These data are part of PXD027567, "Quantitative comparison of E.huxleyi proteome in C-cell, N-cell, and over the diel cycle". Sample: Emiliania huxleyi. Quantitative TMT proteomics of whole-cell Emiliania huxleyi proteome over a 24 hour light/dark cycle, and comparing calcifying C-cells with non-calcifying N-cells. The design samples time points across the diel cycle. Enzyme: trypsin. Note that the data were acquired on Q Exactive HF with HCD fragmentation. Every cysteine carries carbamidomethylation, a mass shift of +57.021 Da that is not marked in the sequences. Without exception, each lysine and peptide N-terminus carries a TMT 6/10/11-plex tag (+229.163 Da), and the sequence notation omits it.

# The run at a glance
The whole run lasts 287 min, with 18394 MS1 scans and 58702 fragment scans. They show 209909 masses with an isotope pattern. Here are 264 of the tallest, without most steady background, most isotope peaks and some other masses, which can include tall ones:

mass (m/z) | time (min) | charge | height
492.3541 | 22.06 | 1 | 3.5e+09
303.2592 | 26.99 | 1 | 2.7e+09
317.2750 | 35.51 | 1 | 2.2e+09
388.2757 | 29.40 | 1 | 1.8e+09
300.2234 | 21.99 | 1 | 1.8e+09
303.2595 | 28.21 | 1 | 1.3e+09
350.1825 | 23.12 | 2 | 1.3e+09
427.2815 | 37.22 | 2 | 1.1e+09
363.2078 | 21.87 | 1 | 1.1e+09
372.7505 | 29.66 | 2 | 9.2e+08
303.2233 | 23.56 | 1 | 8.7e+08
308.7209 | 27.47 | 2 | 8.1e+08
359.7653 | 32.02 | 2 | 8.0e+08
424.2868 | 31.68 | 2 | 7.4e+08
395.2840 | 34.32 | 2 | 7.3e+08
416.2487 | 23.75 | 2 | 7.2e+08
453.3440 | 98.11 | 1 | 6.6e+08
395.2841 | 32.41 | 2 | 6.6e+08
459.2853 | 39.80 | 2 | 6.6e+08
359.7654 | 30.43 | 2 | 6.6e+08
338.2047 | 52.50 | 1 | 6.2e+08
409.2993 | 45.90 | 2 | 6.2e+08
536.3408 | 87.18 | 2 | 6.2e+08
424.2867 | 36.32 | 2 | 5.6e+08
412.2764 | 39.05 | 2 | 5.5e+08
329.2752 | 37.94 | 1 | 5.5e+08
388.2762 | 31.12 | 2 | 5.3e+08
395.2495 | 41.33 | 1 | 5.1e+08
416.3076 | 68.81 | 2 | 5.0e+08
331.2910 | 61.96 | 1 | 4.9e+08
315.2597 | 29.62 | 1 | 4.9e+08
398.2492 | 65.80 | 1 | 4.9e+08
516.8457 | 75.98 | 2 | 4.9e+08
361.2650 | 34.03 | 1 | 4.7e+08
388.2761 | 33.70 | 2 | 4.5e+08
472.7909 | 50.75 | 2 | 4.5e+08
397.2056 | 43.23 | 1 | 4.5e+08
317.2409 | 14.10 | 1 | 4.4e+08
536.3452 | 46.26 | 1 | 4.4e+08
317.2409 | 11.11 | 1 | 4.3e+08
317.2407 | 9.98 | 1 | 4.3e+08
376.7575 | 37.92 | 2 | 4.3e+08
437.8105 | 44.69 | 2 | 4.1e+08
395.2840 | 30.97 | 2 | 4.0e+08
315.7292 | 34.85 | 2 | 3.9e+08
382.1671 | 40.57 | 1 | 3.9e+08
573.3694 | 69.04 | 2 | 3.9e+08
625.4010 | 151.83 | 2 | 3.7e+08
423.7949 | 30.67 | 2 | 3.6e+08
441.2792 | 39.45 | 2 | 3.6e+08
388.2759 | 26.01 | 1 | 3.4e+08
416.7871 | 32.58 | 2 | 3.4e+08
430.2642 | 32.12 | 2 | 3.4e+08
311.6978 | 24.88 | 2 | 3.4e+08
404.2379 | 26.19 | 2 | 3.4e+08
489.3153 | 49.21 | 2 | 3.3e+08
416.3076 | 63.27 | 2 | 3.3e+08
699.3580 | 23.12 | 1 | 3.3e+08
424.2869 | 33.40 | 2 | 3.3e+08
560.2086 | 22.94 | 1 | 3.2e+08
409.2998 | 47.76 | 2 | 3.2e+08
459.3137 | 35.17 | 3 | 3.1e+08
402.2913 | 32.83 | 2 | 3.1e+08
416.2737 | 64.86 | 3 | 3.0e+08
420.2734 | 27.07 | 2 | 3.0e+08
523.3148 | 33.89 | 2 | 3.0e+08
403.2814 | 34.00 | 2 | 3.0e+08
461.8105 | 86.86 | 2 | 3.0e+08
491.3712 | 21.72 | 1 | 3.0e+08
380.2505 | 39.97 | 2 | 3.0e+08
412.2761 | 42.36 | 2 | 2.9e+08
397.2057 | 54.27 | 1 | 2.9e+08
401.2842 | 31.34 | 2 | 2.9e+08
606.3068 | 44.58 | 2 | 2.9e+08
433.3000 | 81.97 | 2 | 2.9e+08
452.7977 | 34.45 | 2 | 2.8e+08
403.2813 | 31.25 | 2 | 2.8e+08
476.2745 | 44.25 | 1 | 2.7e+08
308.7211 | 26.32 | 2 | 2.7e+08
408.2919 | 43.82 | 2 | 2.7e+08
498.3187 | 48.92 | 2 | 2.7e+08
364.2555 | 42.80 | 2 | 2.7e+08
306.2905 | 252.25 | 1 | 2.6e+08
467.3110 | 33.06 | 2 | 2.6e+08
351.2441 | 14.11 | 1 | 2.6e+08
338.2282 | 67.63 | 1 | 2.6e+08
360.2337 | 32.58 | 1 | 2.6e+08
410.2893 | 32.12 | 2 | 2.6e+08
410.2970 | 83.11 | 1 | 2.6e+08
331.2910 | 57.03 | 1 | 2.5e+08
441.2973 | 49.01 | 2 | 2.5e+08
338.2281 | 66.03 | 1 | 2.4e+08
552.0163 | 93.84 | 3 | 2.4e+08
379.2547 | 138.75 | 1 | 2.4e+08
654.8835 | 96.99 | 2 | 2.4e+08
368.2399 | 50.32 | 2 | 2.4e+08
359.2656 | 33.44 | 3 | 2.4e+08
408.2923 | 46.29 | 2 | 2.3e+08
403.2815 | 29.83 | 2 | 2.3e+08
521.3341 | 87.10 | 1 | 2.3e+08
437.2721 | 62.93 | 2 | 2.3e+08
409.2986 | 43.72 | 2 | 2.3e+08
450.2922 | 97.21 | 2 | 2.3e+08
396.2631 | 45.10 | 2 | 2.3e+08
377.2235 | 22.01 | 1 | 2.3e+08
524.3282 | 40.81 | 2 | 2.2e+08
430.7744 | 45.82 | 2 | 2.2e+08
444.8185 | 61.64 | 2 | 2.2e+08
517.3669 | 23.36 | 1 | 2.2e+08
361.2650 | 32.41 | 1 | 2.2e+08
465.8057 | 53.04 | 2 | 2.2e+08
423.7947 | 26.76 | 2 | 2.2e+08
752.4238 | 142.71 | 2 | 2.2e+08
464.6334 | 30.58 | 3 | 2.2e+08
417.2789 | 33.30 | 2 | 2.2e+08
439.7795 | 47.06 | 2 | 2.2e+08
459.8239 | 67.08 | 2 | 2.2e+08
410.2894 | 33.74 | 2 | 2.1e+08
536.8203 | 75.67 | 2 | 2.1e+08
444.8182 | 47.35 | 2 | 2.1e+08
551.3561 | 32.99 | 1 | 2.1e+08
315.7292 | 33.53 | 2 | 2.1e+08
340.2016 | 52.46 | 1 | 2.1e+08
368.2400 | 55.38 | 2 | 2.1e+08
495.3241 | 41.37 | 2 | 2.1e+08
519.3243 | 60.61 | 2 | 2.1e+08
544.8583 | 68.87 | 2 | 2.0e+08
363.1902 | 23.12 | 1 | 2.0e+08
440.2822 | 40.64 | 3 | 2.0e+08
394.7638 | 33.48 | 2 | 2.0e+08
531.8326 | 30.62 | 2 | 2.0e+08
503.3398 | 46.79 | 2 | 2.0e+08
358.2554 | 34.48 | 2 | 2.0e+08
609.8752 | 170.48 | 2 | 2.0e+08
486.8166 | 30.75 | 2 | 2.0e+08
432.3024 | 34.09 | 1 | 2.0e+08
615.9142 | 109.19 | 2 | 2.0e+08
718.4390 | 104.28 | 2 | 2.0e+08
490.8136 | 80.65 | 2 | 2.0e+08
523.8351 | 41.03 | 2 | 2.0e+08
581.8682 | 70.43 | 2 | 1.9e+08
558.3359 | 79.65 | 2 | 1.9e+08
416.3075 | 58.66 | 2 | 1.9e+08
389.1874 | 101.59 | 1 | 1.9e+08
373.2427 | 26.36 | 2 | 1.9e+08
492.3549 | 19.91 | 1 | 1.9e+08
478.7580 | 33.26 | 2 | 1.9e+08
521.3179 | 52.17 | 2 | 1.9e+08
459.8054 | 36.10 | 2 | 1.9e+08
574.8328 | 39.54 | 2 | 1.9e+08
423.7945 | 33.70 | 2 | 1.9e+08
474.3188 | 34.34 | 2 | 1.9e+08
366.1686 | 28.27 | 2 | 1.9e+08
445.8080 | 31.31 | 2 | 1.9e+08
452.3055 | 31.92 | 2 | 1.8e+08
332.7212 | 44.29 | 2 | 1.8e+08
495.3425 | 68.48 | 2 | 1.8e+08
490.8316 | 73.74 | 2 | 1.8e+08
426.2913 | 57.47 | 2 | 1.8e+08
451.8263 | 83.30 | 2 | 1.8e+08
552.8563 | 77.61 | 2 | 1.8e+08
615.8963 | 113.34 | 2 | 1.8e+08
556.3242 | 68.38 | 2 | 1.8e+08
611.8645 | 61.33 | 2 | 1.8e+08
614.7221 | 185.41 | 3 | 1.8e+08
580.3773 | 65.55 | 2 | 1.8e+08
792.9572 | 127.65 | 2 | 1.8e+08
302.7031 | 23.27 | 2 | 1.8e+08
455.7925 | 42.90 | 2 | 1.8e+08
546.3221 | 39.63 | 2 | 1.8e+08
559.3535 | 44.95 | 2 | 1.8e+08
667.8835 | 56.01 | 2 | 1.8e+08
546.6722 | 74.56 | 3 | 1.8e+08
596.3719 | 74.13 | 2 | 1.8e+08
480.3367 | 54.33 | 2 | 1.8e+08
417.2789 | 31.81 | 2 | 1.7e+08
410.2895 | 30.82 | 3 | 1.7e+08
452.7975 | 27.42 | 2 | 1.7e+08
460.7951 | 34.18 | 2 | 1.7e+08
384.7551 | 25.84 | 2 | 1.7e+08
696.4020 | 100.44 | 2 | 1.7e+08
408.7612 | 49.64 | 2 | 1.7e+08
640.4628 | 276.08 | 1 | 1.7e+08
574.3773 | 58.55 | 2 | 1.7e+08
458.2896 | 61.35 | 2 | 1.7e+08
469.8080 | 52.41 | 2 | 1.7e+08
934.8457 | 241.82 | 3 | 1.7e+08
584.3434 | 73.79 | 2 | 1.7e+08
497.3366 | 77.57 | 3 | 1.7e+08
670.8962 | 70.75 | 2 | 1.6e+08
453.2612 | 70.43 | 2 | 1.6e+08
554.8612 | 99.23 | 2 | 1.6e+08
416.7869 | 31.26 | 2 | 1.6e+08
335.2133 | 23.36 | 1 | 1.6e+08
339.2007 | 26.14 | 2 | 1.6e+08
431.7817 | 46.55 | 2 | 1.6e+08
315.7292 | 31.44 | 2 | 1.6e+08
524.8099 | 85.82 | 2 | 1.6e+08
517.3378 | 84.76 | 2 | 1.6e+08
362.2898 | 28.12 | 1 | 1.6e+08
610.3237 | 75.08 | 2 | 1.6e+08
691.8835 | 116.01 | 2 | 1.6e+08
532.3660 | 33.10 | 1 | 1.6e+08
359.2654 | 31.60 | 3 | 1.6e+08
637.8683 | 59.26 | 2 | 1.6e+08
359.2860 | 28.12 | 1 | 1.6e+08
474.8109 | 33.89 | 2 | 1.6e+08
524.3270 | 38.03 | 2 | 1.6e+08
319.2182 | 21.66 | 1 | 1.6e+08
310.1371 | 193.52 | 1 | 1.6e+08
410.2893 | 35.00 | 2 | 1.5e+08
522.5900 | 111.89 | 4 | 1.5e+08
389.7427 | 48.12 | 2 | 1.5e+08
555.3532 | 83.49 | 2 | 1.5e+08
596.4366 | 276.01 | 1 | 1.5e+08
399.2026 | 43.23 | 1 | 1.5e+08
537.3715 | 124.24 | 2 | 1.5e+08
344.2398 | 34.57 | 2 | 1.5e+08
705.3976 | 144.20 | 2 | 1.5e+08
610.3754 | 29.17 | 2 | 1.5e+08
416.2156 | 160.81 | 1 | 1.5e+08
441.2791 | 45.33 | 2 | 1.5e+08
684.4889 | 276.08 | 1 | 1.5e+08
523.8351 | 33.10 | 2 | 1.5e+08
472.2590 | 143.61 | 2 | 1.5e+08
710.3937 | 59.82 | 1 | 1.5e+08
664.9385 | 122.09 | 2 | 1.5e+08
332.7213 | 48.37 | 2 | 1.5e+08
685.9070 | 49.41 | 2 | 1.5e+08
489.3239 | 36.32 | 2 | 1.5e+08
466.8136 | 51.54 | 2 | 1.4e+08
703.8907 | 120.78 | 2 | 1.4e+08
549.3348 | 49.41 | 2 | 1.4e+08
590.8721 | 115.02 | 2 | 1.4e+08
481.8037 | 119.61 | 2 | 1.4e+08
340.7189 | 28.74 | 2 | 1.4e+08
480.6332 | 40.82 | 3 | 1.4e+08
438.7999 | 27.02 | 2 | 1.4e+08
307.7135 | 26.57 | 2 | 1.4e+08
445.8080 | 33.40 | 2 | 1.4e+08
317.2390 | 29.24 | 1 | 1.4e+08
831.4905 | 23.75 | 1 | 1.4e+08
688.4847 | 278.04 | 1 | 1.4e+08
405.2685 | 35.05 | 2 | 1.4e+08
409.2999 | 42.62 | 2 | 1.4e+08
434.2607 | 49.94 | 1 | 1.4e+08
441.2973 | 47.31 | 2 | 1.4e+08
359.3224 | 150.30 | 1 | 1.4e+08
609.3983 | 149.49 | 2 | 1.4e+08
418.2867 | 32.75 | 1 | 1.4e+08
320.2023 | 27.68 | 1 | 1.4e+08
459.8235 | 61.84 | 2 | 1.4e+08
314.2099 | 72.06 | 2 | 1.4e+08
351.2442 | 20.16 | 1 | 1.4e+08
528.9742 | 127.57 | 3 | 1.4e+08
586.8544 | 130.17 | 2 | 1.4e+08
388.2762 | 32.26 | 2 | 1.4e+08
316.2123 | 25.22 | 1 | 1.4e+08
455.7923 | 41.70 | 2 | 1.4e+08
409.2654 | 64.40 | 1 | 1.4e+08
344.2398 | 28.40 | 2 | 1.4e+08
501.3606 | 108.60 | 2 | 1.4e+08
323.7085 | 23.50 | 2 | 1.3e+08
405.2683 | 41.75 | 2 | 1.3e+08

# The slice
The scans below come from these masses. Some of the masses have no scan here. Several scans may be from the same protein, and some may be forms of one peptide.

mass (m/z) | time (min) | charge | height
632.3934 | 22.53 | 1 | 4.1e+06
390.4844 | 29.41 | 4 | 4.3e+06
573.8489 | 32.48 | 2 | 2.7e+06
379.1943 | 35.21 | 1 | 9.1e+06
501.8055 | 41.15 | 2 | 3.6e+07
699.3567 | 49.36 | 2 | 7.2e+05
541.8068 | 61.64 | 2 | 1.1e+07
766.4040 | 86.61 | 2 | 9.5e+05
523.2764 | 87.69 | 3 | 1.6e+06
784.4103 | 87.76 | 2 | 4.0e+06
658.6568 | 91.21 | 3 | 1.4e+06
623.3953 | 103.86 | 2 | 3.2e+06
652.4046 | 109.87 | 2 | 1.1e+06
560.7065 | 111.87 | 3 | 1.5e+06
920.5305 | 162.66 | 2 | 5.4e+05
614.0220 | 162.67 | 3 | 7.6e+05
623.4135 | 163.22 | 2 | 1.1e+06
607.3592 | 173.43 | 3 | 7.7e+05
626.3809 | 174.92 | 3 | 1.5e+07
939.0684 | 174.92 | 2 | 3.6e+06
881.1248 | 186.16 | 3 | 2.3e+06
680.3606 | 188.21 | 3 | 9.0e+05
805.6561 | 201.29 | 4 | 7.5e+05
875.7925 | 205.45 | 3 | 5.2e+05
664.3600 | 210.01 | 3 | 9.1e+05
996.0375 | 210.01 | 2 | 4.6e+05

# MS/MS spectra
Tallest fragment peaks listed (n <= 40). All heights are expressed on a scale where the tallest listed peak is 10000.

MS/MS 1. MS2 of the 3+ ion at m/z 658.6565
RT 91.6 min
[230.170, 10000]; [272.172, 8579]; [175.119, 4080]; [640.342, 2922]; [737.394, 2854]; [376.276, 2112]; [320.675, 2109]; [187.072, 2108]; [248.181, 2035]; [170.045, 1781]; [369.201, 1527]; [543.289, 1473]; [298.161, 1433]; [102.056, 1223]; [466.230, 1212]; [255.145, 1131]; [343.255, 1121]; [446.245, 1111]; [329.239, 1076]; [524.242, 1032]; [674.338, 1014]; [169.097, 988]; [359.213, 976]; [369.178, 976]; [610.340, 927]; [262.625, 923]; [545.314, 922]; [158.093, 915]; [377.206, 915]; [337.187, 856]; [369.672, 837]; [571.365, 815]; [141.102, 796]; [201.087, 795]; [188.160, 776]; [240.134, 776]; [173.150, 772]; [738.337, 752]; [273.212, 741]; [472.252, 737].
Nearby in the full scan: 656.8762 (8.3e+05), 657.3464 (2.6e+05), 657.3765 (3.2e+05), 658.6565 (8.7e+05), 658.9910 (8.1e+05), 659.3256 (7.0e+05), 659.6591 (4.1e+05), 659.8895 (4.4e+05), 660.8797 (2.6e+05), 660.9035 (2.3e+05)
First choice: M(+15.99)M(+15.99)VDAEGELPPAAEPR (99%)
Protein: Uncharacterized protein (EMIHUDRAFT_434969, R1EKI3)
Labelled peaks: imm E = 102.056, internal-PA-CO = 141.102, y(1)-NH3+ = 158.093, internal-PA = 169.097, y(1)+ = 175.119, internal-DA = 187.072, internal-AE = 201.087, whole tag = 230.170, internal-PAA = 240.134, y(2)-NH3+ = 255.145, y(2)+ = 272.172, y(6)++ = 320.675, internal-PPAA = 337.187, internal-PAAE = 369.178, y(7)++ = 369.201, b(1)+ = 377.206, internal-PPAAE = 466.230, y(4)+ = 472.252, b(2)+ = 524.242, y(5)+ = 543.289, y(6)+ = 640.342, b(4)-CH4SO+ = 674.338, y(7)+ = 737.394, b(4)+ = 738.337

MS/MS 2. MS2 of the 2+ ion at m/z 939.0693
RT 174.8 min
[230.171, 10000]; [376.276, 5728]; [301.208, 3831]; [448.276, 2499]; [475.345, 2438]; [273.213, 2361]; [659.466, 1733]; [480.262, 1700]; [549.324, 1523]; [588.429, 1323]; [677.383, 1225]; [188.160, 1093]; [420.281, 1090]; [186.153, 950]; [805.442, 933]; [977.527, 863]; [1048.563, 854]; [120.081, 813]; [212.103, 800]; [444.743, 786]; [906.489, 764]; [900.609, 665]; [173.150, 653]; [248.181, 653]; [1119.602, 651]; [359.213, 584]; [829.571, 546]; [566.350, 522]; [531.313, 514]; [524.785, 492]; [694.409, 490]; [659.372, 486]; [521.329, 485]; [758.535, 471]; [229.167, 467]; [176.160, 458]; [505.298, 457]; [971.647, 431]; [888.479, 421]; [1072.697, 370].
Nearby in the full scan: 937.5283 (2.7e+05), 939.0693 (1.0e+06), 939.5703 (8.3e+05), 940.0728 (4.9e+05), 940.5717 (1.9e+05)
First choice: AFTQQTAAAVALVK (99%)
Protein: Uncharacterized protein (EMIHUDRAFT_434969, R1EKI3)
Labelled peaks: imm F = 120.081, whole tag = 230.171, a(1)+ = 273.213, b(1)+ = 301.208, y(1)+ = 376.276, a(2)+ = 420.281, b(2)+ = 448.276, y(2)+ = 475.345, a(3)+ = 521.329, b(3)-H2O+ = 531.313, b(3)+ = 549.324, y(3)+ = 588.429, b(4)-H2O+ = 659.372, y(4)+ = 659.466, b(4)+ = 677.383, y(5)+ = 758.535, b(5)+ = 805.442, y(6)+ = 829.571, b(6)-H2O+ = 888.479, y(7)+ = 900.609, b(6)+ = 906.489, y(8)+ = 971.647, b(7)+ = 977.527, b(8)+ = 1048.563, y(9)+ = 1072.697, b(9)+ = 1119.602

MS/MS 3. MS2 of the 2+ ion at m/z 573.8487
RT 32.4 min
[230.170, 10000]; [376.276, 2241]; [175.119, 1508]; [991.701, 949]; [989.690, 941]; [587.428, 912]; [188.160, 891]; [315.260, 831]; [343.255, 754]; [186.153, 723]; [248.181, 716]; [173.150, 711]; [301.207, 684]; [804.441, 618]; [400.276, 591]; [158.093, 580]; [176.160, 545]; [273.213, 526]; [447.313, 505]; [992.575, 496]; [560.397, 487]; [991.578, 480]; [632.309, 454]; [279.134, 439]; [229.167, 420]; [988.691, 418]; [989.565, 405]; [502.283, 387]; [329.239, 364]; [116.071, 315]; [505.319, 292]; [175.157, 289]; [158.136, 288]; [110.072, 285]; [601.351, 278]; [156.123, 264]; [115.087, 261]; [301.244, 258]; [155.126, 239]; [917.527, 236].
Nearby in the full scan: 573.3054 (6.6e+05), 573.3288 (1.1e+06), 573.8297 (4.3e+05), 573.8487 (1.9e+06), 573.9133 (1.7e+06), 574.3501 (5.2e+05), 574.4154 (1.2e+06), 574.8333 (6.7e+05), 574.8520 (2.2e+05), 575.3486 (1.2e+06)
First choice: LGGNAEK (25%); else IGNEGAK (25%); else something else (50%)
The evidence is split between these peptides.
Protein: Transmembrane protein (EHUX00137_LOCUS4139, A0A7S3RL68), if the peptide is right
Labelled peaks (top candidate): whole tag = 230.170, a(1)+ = 315.260, b(1)+ = 343.255, y(1)+ = 376.276, b(2)+ = 400.276, y(2)+ = 505.319, y(6)+ = 804.441

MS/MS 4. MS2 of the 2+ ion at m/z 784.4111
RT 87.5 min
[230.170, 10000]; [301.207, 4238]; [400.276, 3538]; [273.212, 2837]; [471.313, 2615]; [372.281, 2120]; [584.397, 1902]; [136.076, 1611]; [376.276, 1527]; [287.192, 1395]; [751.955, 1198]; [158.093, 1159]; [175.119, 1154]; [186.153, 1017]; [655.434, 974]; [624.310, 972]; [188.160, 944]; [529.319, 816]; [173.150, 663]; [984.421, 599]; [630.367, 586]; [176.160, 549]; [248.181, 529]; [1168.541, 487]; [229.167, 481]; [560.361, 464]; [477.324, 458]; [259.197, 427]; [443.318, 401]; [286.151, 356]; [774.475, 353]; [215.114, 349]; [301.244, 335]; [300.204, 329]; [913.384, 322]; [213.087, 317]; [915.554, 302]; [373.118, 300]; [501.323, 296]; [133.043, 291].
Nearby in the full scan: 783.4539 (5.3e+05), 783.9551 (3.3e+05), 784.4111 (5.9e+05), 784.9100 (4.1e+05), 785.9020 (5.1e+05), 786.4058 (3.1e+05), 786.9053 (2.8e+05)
First choice: AVALACETGYAGR (99%)
Protein: Light harvesting protein (EHUX00137_LOCUS27316, A0A7S3SVV7)
Labelled peaks: imm C(cam) = 133.043, imm Y = 136.076, y(1)-NH3+ = 158.093, y(1)+ = 175.119, y(2)-NH3+ = 215.114, whole tag = 230.170, a(1)+ = 273.212, y(3)-NH3+ = 286.151, b(1)+ = 301.207, a(2)+ = 372.281, b(2)+ = 400.276, a(3)+ = 443.318, b(3)+ = 471.313, b(4)+ = 584.397, y(6)+ = 624.310, b(5)+ = 655.434, y(8)+ = 913.384, y(9)+ = 984.421, y(11)+ = 1168.541

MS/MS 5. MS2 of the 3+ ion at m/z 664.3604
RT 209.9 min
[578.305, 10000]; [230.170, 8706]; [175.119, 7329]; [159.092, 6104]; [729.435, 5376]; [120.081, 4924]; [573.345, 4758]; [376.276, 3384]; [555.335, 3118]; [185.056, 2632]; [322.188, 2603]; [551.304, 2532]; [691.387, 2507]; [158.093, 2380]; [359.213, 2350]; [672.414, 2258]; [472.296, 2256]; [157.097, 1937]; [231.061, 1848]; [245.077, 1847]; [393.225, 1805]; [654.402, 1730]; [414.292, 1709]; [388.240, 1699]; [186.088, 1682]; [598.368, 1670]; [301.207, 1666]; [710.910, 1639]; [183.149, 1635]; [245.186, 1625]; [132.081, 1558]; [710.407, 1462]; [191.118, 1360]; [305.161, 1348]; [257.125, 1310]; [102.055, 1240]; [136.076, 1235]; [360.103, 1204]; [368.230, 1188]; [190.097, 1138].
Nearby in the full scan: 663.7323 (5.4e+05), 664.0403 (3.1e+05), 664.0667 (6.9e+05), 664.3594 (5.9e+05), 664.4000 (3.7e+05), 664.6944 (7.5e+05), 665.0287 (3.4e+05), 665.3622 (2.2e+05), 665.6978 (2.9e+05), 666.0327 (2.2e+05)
First choice: ELTVGVDDELLGQAFR (99%)
Protein: NAD(P)-binding domain-containing protein (EMIHUDRAFT_429362, R1FLD3)
Labelled peaks: imm E = 102.055, imm F = 120.081, internal-VG = 157.097, y(1)-NH3+ = 158.093, y(1)+ = 175.119, internal-GQ = 186.088, whole tag = 230.170, internal-DD = 231.061, internal-DE = 245.077, internal-GQA = 257.125, y(2)-NH3+ = 305.161, y(2)+ = 322.188, b(1)+ = 359.213, internal-DDE = 360.103, y(3)+ = 393.225, b(2)+ = 472.296, b(3)-H2O+ = 555.335, b(3)+ = 573.345, y(5)+ = 578.305, b(4)-H2O+ = 654.402, b(4)+ = 672.414, y(6)+ = 691.387, b(5)+ = 729.435

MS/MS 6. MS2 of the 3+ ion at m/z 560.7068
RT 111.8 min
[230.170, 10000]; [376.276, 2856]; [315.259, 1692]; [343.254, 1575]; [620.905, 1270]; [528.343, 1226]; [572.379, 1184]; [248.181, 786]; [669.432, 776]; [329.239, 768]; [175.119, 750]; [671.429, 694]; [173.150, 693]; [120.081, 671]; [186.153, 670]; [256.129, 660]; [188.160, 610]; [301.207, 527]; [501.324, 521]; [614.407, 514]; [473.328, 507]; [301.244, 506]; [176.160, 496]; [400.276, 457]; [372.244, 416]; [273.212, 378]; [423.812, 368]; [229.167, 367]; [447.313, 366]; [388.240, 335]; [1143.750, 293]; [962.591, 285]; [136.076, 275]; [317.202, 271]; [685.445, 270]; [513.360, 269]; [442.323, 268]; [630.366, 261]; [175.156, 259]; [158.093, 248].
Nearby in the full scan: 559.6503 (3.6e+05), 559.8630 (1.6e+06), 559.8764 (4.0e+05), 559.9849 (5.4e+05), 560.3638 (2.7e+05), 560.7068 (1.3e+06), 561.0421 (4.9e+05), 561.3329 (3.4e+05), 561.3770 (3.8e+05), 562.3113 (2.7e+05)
First choice: LPPPAELKK (99%)
Protein: ADP,ATP carrier protein (EMIHUDRAFT_451418, R1E992)
Labelled peaks: whole tag = 230.170, a(1)+ = 315.259, b(1)+ = 343.254, y(1)+ = 376.276, y(3)++ = 423.812, y(6)++ = 572.379, y(7)++ = 620.905, y(8)++ = 669.432, internal-AELK = 671.429, y(6)+ = 1143.750

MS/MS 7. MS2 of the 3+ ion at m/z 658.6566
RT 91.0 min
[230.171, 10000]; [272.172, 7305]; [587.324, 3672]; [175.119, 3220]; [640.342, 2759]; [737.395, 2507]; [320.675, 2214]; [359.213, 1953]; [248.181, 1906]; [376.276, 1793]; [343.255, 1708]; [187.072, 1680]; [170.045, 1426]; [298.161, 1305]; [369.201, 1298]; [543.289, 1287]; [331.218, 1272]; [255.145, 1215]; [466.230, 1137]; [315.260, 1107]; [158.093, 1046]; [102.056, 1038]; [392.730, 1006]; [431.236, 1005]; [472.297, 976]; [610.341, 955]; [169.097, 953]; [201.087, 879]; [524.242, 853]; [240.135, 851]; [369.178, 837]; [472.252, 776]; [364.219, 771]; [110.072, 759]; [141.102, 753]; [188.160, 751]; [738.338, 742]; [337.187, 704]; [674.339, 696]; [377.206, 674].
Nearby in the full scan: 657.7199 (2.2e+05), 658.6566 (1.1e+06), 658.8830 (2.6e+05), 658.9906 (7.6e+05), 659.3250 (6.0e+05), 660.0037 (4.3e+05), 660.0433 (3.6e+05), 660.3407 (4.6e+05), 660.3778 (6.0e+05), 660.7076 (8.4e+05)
Same precursor as scan 1. Recurring here: that scan's y(1)+, y(2)+, y(4)+, y(5)+, y(6)+, y(6)++, y(7)+ and y(7)++.
First choice: M(+15.99)M(+15.99)VDAEGELPPAAEPR (99%)
Protein: Uncharacterized protein (EMIHUDRAFT_434969, R1EKI3)
Labelled peaks: imm E = 102.056, y(1)-NH3+ = 158.093, y(1)+ = 175.119, whole tag = 230.171, internal-PAA = 240.135, y(2)-NH3+ = 255.145, y(2)+ = 272.172, y(6)++ = 320.675, internal-PPAA = 337.187, internal-PAAE = 369.178, y(7)++ = 369.201, b(1)+ = 377.206, internal-PPAAE = 466.230, y(4)+ = 472.252, b(2)+ = 524.242, y(5)+ = 543.289, y(6)+ = 640.342, b(4)-CH4SO+ = 674.339, y(7)+ = 737.395, b(4)+ = 738.338

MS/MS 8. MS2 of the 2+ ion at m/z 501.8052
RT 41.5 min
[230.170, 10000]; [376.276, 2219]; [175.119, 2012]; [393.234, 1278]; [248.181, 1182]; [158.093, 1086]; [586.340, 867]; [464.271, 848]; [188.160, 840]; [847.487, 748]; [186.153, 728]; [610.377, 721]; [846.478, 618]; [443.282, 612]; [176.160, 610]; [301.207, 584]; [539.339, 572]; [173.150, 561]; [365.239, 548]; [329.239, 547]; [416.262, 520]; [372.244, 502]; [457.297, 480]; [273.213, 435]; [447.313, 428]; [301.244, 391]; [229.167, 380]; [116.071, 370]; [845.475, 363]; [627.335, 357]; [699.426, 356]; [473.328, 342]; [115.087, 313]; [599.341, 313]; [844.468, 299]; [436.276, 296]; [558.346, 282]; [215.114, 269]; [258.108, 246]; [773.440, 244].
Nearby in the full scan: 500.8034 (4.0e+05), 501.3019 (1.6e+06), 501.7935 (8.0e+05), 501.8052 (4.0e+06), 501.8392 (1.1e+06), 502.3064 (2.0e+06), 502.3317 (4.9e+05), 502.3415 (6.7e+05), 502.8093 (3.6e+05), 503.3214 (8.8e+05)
First choice: VQELAGR with an M+1 precursor (98%)
Protein: UDP-glucose 4-epimerase (EHUX00137_LOCUS6730, A0A7S3W3D6)
Labelled peaks: y(1)-NH3+ = 158.093, y(1)+ = 175.119, y(2)-NH3+ = 215.114, whole tag = 230.170, a(1)+ = 301.244, b(1)+ = 329.239, y(4)+ = 416.262, b(2)+ = 457.297, a(3)+ = 558.346, b(3)+ = 586.340, b(4)+ = 699.426

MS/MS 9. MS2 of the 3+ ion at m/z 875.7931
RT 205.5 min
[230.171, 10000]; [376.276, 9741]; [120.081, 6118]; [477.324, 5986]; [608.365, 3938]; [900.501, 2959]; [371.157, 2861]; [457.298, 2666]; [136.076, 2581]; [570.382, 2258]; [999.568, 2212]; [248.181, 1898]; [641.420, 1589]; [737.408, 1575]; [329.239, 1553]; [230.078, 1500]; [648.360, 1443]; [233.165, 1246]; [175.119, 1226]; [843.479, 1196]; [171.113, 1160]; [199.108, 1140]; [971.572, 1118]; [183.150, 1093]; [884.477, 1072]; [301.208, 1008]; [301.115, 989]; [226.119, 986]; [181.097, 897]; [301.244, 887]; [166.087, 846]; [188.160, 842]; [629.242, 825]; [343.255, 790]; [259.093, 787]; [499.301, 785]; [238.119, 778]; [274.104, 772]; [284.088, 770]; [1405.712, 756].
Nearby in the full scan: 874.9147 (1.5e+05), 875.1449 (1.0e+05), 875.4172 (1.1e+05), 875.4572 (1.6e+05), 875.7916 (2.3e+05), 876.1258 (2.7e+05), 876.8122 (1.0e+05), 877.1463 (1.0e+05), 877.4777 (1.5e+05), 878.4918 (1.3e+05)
First choice: VQLASDGVPTGDEELFEMTK with an M+1 precursor (99%)
Protein: Uncharacterized protein (EMIHUDRAFT_434969, R1EKI3)
Labelled peaks: imm F = 120.081, internal-PT-CO = 171.113, internal-PT-H2O = 181.097, internal-PT = 199.108, whole tag = 230.171, internal-EE = 259.093, internal-ASD = 274.104, a(1)+ = 301.244, b(1)+ = 329.239, internal-PTGD = 371.157, y(1)+ = 376.276, b(2)+ = 457.298, y(2)+ = 477.324, b(3)+ = 570.382, y(3)+ = 608.365, internal-PTGDEE = 629.242, b(4)+ = 641.420, y(4)+ = 737.408, b(6)+ = 843.479, y(5)+ = 884.477, b(7)+ = 900.501, a(8)+ = 971.572, b(8)+ = 999.568

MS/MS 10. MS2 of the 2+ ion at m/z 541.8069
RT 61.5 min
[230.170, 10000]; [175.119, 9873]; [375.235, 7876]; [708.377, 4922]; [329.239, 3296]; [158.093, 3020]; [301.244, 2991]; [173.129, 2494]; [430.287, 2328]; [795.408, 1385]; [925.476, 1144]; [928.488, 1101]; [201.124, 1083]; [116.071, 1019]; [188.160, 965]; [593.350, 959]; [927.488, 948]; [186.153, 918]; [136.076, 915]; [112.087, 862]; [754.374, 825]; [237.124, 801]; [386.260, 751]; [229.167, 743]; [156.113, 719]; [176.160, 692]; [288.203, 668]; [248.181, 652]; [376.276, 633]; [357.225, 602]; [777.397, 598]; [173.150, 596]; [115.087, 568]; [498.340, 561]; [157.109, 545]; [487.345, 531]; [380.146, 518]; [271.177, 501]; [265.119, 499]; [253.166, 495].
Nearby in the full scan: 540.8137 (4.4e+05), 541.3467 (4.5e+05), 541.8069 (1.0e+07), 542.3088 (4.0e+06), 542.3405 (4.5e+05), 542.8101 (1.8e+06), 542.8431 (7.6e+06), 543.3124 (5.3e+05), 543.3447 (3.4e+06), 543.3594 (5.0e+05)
First choice: VTYDSLR (99%)
Protein: Uncharacterized protein (EMIHUDRAFT_434969, R1EKI3)
Labelled peaks: imm R-NH3 = 112.087, imm Y = 136.076, y(1)-H2O+ = 157.109, y(1)-NH3+ = 158.093, internal-SL-CO = 173.129, y(1)+ = 175.119, internal-SL = 201.124, whole tag = 230.170, y(4)-NH3++ = 237.124, internal-TY = 265.119, y(2)-NH3+ = 271.177, y(2)+ = 288.203, a(1)+ = 301.244, b(1)+ = 329.239, y(3)-H2O+ = 357.225, y(3)+ = 375.235, internal-TYD = 380.146, b(2)+ = 430.287, b(3)+ = 593.350, b(4)+ = 708.377, y(6)+ = 754.374, b(5)-H2O+ = 777.397, b(5)+ = 795.408

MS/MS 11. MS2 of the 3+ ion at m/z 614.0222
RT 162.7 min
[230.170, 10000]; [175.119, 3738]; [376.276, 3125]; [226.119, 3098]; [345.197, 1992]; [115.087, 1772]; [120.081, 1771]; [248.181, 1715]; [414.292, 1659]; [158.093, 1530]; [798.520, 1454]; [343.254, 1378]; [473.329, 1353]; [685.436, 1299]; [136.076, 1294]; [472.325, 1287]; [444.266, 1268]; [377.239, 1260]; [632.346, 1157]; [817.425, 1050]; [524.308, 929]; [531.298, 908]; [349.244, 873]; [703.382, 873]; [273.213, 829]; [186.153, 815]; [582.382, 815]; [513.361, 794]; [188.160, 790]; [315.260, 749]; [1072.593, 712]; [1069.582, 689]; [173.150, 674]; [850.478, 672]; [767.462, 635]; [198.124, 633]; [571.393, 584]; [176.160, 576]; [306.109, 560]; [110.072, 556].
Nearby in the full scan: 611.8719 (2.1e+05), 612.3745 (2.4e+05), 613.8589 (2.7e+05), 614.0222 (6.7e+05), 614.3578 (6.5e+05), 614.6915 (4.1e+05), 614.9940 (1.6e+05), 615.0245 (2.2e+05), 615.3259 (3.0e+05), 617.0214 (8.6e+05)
First choice: DVSTANPQLNVALLR (99%)
Protein: UDP-glucose 4-epimerase (EHUX00137_LOCUS6730, A0A7S3W3D6)
Labelled peaks: y(1)-NH3+ = 158.093, y(1)+ = 175.119, whole tag = 230.170, b(1)+ = 345.197, b(2)+ = 444.266, y(4)+ = 472.325, b(3)+ = 531.298, y(5)+ = 571.393, b(4)+ = 632.346, y(6)+ = 685.436, b(5)+ = 703.382, y(7)+ = 798.520, b(6)+ = 817.425

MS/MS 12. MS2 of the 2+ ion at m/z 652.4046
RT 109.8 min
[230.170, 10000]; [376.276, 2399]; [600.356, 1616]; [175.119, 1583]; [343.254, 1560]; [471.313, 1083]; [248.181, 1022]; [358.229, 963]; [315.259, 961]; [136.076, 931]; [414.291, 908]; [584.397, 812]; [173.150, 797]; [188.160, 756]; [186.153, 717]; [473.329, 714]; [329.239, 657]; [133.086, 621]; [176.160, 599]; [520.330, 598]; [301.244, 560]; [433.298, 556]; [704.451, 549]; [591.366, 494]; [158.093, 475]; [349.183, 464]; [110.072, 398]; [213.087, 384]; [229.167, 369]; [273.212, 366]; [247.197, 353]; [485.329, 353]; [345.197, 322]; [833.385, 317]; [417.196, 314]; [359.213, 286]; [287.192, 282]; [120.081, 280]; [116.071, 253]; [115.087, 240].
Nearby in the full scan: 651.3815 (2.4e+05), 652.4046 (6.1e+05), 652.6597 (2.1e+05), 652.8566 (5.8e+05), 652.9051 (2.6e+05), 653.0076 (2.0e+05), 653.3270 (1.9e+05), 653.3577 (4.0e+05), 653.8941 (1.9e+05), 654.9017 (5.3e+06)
First choice: LAADLASGK (99%)
Protein: CRAL-TRIO domain-containing protein (EMIHUDRAFT_120795, R1FLB9)
Labelled peaks: whole tag = 230.170, a(1)+ = 315.259, b(1)+ = 343.254, y(1)+ = 376.276, b(2)+ = 414.291, y(2)+ = 433.298, b(3)+ = 485.329, y(3)+ = 520.330, y(4)+ = 591.366, b(4)+ = 600.356, y(5)+ = 704.451

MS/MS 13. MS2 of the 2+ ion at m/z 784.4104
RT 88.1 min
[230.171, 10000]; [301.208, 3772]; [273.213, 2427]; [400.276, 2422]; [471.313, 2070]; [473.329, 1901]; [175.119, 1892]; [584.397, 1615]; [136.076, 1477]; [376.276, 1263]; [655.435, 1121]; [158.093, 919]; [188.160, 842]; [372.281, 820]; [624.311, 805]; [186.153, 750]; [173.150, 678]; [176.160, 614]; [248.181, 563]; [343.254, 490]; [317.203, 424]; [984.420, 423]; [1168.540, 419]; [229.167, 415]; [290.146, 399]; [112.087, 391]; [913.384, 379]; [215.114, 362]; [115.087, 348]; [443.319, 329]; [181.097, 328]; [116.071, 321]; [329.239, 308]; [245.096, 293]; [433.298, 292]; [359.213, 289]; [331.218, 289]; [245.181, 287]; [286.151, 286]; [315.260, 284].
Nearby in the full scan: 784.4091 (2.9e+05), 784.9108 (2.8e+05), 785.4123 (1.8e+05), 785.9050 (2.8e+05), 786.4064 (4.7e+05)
Same precursor as scan 4. Recurring here: that scan's b(3)+, b(4)+, b(5)+, y(1)+, y(6)+, y(8)+, y(9)+ and y(11)+.
First choice: AVALACETGYAGR (99%)
Protein: Light harvesting protein (EHUX00137_LOCUS27316, A0A7S3SVV7)
Labelled peaks: imm R-NH3 = 112.087, imm Y = 136.076, y(1)-NH3+ = 158.093, y(1)+ = 175.119, y(2)-NH3+ = 215.114, whole tag = 230.171, a(1)+ = 273.213, y(3)-NH3+ = 286.151, b(1)+ = 301.208, a(2)+ = 372.281, b(2)+ = 400.276, a(3)+ = 443.319, b(3)+ = 471.313, b(4)+ = 584.397, y(6)+ = 624.311, b(5)+ = 655.435, y(8)+ = 913.384, y(9)+ = 984.420, y(11)+ = 1168.540

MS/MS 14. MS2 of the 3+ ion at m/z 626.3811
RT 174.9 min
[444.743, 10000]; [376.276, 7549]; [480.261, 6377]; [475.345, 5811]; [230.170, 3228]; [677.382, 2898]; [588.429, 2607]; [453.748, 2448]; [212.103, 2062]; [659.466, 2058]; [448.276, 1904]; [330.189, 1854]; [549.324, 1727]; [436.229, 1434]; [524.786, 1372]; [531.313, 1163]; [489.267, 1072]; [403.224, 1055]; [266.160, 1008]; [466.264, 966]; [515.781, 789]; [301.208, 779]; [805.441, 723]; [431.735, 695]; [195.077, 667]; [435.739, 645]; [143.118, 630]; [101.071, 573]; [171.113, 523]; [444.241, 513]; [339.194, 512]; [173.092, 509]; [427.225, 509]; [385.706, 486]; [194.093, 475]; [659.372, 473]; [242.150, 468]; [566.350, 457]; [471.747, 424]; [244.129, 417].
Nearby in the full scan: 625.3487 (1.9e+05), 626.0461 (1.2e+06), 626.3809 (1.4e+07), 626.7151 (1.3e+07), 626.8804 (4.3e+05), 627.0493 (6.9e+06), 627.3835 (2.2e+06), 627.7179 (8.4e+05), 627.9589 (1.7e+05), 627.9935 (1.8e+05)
Same neutral mass as scan 2, at another charge and at about the same time. The peaks in common include scan 2's b(2)+, b(3)+, b(4)+, b(5)+, y(1)+, y(2)+, y(3)+ and y(4)+.
First choice: AFTQQTAAAVALVK (99%)
Protein: Uncharacterized protein (EMIHUDRAFT_434969, R1EKI3)
Labelled peaks: imm Q = 101.071, whole tag = 230.170, internal-AAV = 242.150, internal-TAA = 244.129, b(1)+ = 301.208, y(1)+ = 376.276, b(2)+ = 448.276, y(2)+ = 475.345, b(3)-H2O+ = 531.313, b(3)+ = 549.324, y(3)+ = 588.429, b(4)-H2O+ = 659.372, y(4)+ = 659.466, b(4)+ = 677.382, b(5)+ = 805.441

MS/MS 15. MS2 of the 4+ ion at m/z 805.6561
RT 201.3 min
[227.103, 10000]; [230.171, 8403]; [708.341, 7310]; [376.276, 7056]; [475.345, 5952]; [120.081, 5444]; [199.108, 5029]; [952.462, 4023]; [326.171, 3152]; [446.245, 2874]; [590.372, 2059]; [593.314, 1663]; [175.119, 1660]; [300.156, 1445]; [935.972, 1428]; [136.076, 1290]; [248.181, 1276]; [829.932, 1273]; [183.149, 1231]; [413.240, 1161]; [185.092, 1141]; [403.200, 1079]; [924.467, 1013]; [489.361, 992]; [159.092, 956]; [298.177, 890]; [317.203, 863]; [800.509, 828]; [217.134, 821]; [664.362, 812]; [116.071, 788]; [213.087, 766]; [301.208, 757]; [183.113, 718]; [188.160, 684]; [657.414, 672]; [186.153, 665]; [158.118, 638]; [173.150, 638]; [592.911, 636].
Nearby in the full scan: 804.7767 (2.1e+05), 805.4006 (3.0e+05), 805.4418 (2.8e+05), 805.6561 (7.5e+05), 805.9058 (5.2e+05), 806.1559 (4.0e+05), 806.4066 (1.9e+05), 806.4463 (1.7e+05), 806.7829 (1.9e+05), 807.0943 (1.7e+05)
First choice: TDFDPFPEVAPDERPGCVCPLDVK with an M+1 precursor (90%)
Protein: Uncharacterized protein (EMIHUDRAFT_434969, R1EKI3)
Labelled peaks: imm F = 120.081, internal-DP-CO = 185.092, internal-PE-CO = 199.108, internal-DP = 213.087, internal-PE = 227.103, whole tag = 230.171, internal-EVA = 300.156, internal-PEV = 326.171, y(1)+ = 376.276, b(2)+ = 446.245, y(2)+ = 475.345, y(3)+ = 590.372, b(3)+ = 593.314, b(4)+ = 708.341, y(5)+ = 800.509, y(12)++ = 829.932, a(6)+ = 924.467, y(14)++ = 935.972, b(6)+ = 952.462

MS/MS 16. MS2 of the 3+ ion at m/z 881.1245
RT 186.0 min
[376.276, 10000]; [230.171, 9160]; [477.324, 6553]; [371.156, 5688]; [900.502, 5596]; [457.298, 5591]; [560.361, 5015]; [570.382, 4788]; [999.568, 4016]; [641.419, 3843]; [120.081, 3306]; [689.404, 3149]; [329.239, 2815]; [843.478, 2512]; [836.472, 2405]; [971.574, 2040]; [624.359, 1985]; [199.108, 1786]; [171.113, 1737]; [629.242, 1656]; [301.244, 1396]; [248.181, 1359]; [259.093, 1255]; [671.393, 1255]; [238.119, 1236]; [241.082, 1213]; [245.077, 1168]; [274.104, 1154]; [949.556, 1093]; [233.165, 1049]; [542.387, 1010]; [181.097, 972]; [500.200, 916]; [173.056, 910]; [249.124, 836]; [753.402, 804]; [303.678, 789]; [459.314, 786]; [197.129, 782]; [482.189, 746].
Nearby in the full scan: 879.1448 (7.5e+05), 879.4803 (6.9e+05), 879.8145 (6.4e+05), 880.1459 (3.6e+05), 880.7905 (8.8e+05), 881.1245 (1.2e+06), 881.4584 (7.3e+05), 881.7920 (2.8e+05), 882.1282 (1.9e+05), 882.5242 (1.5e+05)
First choice: VQLASDGVPTGDEELFEM(+15.99)TK with an M+1 precursor (99%)
Protein: Uncharacterized protein (EMIHUDRAFT_434969, R1EKI3)
Labelled peaks: imm F = 120.081, internal-PT-CO = 171.113, internal-DG = 173.056, internal-PT-H2O = 181.097, internal-VP = 197.129, internal-PT = 199.108, whole tag = 230.171, internal-EE-H2O = 241.082, internal-DE = 245.077, internal-EE = 259.093, internal-ASD = 274.104, a(1)+ = 301.244, y(3)-H2O++ = 303.678, b(1)+ = 329.239, internal-PTGD = 371.156, y(1)+ = 376.276, b(2)+ = 457.298, y(2)-H2O+ = 459.314, y(2)+ = 477.324, internal-PTGDE = 500.200, a(3)+ = 542.387, y(3)-CH4SO+ = 560.361, b(3)+ = 570.382, y(3)+ = 624.359, internal-PTGDEE = 629.242, b(4)+ = 641.419, y(4)-CH4SO+ = 689.404, y(4)+ = 753.402, y(5)-CH4SO+ = 836.472, b(6)+ = 843.478, b(7)+ = 900.502, y(6)-CH4SO+ = 949.556, a(8)+ = 971.574, b(8)+ = 999.568

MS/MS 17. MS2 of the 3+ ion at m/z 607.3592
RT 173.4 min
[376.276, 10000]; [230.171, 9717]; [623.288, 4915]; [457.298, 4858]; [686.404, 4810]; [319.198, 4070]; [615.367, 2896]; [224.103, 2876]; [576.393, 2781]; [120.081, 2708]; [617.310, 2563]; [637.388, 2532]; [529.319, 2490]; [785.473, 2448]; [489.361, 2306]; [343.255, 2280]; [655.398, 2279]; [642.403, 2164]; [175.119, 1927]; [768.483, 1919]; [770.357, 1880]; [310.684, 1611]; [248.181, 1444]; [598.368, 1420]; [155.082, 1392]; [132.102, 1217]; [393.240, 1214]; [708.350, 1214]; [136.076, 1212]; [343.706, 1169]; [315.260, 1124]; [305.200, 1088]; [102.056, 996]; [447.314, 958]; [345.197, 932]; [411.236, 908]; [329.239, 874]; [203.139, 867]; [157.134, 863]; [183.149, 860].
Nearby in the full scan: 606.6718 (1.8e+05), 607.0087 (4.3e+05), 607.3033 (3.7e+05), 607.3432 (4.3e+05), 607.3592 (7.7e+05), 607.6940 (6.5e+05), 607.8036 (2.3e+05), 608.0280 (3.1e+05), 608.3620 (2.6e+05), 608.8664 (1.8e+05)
First choice: LNPTLLSEM(+15.99)SLK (90%)
Protein: Uncharacterized protein (EMIHUDRAFT_434969, R1EKI3)
Labelled peaks: imm E = 102.056, whole tag = 230.171, a(1)+ = 315.260, b(1)+ = 343.255, y(1)+ = 376.276, b(2)+ = 457.298, y(2)+ = 489.361, y(3)+ = 576.393, b(4)-H2O+ = 637.388, b(4)+ = 655.398, b(5)+ = 768.483

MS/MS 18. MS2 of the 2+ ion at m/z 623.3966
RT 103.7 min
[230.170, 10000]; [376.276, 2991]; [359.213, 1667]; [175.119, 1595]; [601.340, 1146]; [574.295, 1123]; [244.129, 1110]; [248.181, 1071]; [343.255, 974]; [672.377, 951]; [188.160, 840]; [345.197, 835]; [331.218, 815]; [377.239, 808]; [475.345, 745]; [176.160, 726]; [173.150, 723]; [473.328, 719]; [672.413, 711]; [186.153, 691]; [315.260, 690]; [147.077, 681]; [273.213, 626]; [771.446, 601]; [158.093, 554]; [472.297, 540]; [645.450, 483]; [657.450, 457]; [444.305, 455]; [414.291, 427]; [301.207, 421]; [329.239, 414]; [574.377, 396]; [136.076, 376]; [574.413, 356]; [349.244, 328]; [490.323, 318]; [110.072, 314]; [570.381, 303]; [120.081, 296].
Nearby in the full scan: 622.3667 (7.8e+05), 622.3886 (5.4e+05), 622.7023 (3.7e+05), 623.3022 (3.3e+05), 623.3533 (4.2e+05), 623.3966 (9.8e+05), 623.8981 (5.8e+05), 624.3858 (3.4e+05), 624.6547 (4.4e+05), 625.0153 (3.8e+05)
First choice: ELEAVVK (99%)
Protein: Uncharacterized protein (EMIHUDRAFT_443602, R1EXI3)
Labelled peaks: whole tag = 230.170, a(1)+ = 331.218, b(1)+ = 359.213, y(1)+ = 376.276, a(2)+ = 444.305, b(2)+ = 472.297, y(2)+ = 475.345, y(3)+ = 574.413, b(3)+ = 601.340, y(4)+ = 645.450, b(4)+ = 672.377, b(5)+ = 771.446

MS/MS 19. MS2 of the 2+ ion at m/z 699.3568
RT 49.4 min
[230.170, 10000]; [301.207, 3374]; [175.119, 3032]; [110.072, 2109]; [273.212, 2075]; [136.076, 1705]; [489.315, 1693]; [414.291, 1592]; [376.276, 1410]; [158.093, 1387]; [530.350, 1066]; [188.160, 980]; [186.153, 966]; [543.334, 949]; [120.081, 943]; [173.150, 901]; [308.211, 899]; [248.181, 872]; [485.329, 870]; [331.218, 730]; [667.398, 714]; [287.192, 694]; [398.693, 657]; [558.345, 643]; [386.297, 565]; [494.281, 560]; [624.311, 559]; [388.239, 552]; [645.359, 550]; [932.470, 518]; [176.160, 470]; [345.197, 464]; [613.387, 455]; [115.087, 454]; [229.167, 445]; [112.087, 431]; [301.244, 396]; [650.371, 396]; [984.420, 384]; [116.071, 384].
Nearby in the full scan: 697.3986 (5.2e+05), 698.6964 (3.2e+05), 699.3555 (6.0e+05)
Compared with scan 13, this peptide measures about 170.11 Da lighter. The peaks in common include scan 13's b(1)+, y(1)+, y(6)+ and y(9)+. Moved by the same mass: that scan's b(4)+ to 414.291 (b(2)+ here), b(5)+ to 485.329 (b(3)+ here).
First choice: ALACETGYAGR (99%)
Protein: Light harvesting protein (EHUX00137_LOCUS27316, A0A7S3SVV7)
Labelled peaks: imm R-NH3 = 112.087, imm Y = 136.076, y(1)-NH3+ = 158.093, y(1)+ = 175.119, whole tag = 230.170, a(1)+ = 273.212, b(1)+ = 301.207, a(2)+ = 386.297, b(2)+ = 414.291, b(3)+ = 485.329, y(6)+ = 624.311, b(4)+ = 645.359, b(7)+ = 932.470, y(9)+ = 984.420

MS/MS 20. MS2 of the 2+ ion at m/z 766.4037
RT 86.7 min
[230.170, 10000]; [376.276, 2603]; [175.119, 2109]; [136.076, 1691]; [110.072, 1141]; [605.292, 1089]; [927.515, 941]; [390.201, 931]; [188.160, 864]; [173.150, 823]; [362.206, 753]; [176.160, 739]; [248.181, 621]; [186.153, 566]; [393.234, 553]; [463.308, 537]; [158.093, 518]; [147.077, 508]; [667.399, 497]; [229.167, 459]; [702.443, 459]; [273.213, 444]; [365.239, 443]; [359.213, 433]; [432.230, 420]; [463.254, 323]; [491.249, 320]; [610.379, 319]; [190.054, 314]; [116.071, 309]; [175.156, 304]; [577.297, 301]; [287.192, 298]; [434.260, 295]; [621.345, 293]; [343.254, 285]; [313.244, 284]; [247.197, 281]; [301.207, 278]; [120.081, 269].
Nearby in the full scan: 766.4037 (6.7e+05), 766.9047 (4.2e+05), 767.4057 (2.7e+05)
First choice: CTNPYGFSK (99%)
Protein: UDP-glucose 4-epimerase (EHUX00137_LOCUS6730, A0A7S3W3D6)
Labelled peaks: imm F = 120.081, imm Y = 136.076, whole tag = 230.170, a(1)+ = 362.206, y(1)+ = 376.276, b(1)+ = 390.201, a(2)+ = 463.254, y(2)+ = 463.308, b(2)+ = 491.249, a(3)+ = 577.297, b(3)+ = 605.292, y(3)+ = 610.379, y(4)+ = 667.399, y(6)+ = 927.515

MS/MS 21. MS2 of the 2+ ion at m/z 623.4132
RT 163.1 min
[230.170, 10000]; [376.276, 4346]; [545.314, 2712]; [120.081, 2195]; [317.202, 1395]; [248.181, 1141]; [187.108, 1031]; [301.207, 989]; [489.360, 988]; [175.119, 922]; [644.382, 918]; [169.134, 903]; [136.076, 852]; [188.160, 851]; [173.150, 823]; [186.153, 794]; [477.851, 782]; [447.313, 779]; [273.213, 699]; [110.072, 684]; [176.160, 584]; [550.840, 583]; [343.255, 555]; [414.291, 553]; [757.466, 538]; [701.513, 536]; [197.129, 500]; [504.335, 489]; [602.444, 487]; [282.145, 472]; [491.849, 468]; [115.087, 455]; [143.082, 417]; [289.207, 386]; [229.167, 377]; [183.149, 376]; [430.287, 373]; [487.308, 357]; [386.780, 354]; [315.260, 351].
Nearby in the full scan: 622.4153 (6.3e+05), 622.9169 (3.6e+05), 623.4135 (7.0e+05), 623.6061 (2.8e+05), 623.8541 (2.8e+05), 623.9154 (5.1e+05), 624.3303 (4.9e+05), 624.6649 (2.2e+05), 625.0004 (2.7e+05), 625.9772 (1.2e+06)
First choice: SIDVLLK (90%)
Protein: Translocase of outer mitochondrial membrane complex, subunit TOM70/TOM72 (EMIHUDRAFT_105775, R1D3A7)
Labelled peaks: whole tag = 230.170, a(1)+ = 289.207, b(1)+ = 317.202, y(1)+ = 376.276, b(2)+ = 430.287, y(2)+ = 489.360, b(3)+ = 545.314, y(3)+ = 602.444, b(4)+ = 644.382, y(4)+ = 701.513, b(5)+ = 757.466

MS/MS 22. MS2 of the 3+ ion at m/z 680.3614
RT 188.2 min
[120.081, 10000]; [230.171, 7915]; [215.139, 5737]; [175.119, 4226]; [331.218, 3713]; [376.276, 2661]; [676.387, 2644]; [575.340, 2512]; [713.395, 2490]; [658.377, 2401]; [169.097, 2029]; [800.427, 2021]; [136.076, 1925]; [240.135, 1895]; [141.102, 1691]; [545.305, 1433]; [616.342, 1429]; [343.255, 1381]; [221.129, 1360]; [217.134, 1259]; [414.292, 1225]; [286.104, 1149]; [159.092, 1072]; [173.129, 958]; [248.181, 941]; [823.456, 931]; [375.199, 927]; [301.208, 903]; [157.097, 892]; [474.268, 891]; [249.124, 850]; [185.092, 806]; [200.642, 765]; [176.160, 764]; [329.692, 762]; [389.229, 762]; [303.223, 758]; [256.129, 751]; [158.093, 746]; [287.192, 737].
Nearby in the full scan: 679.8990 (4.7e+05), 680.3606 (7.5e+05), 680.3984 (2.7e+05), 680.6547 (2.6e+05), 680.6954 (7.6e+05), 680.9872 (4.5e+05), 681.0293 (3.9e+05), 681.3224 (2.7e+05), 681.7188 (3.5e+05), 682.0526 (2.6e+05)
First choice: TPFTFTDSISPAAVAER (99%)
Protein: Uncharacterized protein (EMIHUDRAFT_444335, R1E5F0)
Labelled peaks: imm F = 120.081, internal-PA-CO = 141.102, internal-SP-CO = 157.097, y(1)-NH3+ = 158.093, internal-PA = 169.097, y(1)+ = 175.119, internal-SP = 185.092, internal-FT-CO = 221.129, whole tag = 230.171, internal-PAA = 240.135, internal-FT = 249.124, internal-SPA = 256.129, a(1)+ = 303.223, b(1)+ = 331.218, y(3)+ = 375.199, y(4)+ = 474.268, y(5)+ = 545.305, b(3)+ = 575.340, y(6)+ = 616.342, b(4)-H2O+ = 658.377, b(4)+ = 676.387, y(7)+ = 713.395, y(8)+ = 800.427, b(5)+ = 823.456

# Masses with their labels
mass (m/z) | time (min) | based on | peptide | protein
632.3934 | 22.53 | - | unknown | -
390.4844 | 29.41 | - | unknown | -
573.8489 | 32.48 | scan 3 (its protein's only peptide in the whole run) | LGGNAEK (only a guess) | Transmembrane protein (A0A7S3RL68), if the peptide is right (rests on one peptide)
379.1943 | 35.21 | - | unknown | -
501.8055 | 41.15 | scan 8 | VQELAGR with an M+1 precursor | UDP-glucose 4-epimerase (A0A7S3W3D6)
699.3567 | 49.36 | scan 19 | ALACETGYAGR | Light harvesting protein (A0A7S3SVV7)
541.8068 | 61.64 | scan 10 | VTYDSLR | Uncharacterized protein (R1EKI3)
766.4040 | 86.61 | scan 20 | CTNPYGFSK | UDP-glucose 4-epimerase (A0A7S3W3D6)
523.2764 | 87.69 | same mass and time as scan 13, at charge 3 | AVALACETGYAGR | Light harvesting protein (A0A7S3SVV7)
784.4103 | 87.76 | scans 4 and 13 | AVALACETGYAGR | Light harvesting protein (A0A7S3SVV7)
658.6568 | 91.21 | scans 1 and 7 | M(+15.99)M(+15.99)VDAEGELPPAAEPR | Uncharacterized protein (R1EKI3)
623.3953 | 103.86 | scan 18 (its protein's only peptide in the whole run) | ELEAVVK | Uncharacterized protein (R1EXI3) (rests on one peptide)
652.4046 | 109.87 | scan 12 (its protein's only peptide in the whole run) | LAADLASGK | CRAL-TRIO domain-containing protein (R1FLB9) (rests on one peptide)
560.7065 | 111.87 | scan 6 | LPPPAELKK | ADP,ATP carrier protein (R1E992)
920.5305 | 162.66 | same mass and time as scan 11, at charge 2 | DVSTANPQLNVALLR | UDP-glucose 4-epimerase (A0A7S3W3D6)
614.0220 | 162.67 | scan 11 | DVSTANPQLNVALLR | UDP-glucose 4-epimerase (A0A7S3W3D6)
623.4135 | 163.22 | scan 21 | SIDVLLK | Translocase of outer mitochondrial membrane complex, subunit TOM70/TOM72 (R1D3A7)
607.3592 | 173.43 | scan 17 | LNPTLLSEM(+15.99)SLK | Uncharacterized protein (R1EKI3)
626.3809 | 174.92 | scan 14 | AFTQQTAAAVALVK | Uncharacterized protein (R1EKI3)
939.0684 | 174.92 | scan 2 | AFTQQTAAAVALVK | Uncharacterized protein (R1EKI3)
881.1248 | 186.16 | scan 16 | VQLASDGVPTGDEELFEM(+15.99)TK with an M+1 precursor | Uncharacterized protein (R1EKI3)
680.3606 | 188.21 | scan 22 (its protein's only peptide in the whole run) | TPFTFTDSISPAAVAER | Uncharacterized protein (R1E5F0) (rests on one peptide)
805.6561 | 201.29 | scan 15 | TDFDPFPEVAPDERPGCVCPLDVK with an M+1 precursor | Uncharacterized protein (R1EKI3)
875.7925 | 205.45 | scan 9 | VQLASDGVPTGDEELFEMTK with an M+1 precursor | Uncharacterized protein (R1EKI3)
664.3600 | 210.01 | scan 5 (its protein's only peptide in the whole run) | ELTVGVDDELLGQAFR | NAD(P)-binding domain-containing protein (R1FLD3) (rests on one peptide)
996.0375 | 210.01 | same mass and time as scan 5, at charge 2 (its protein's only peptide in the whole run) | ELTVGVDDELLGQAFR | NAD(P)-binding domain-containing protein (R1FLD3) (rests on one peptide)

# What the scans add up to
- Scans 1, 2, 7, 9, 10, 14, 15, 16 and 17: 6 peptides of Uncharacterized protein (EMIHUDRAFT_434969, R1EKI3). These scans cover residues 46-77, 106-112 and 137-190 of its 203 residues.
- Scans 4, 13 and 19: 2 peptides of Light harvesting protein (EHUX00137_LOCUS27316, A0A7S3SVV7). These scans cover residues 56-68 of its 145 residues.
- Scans 8, 11 and 20: 3 peptides of UDP-glucose 4-epimerase (EHUX00137_LOCUS6730, A0A7S3W3D6). These scans cover residues 79-85, 180-188 and 197-211 of its 435 residues.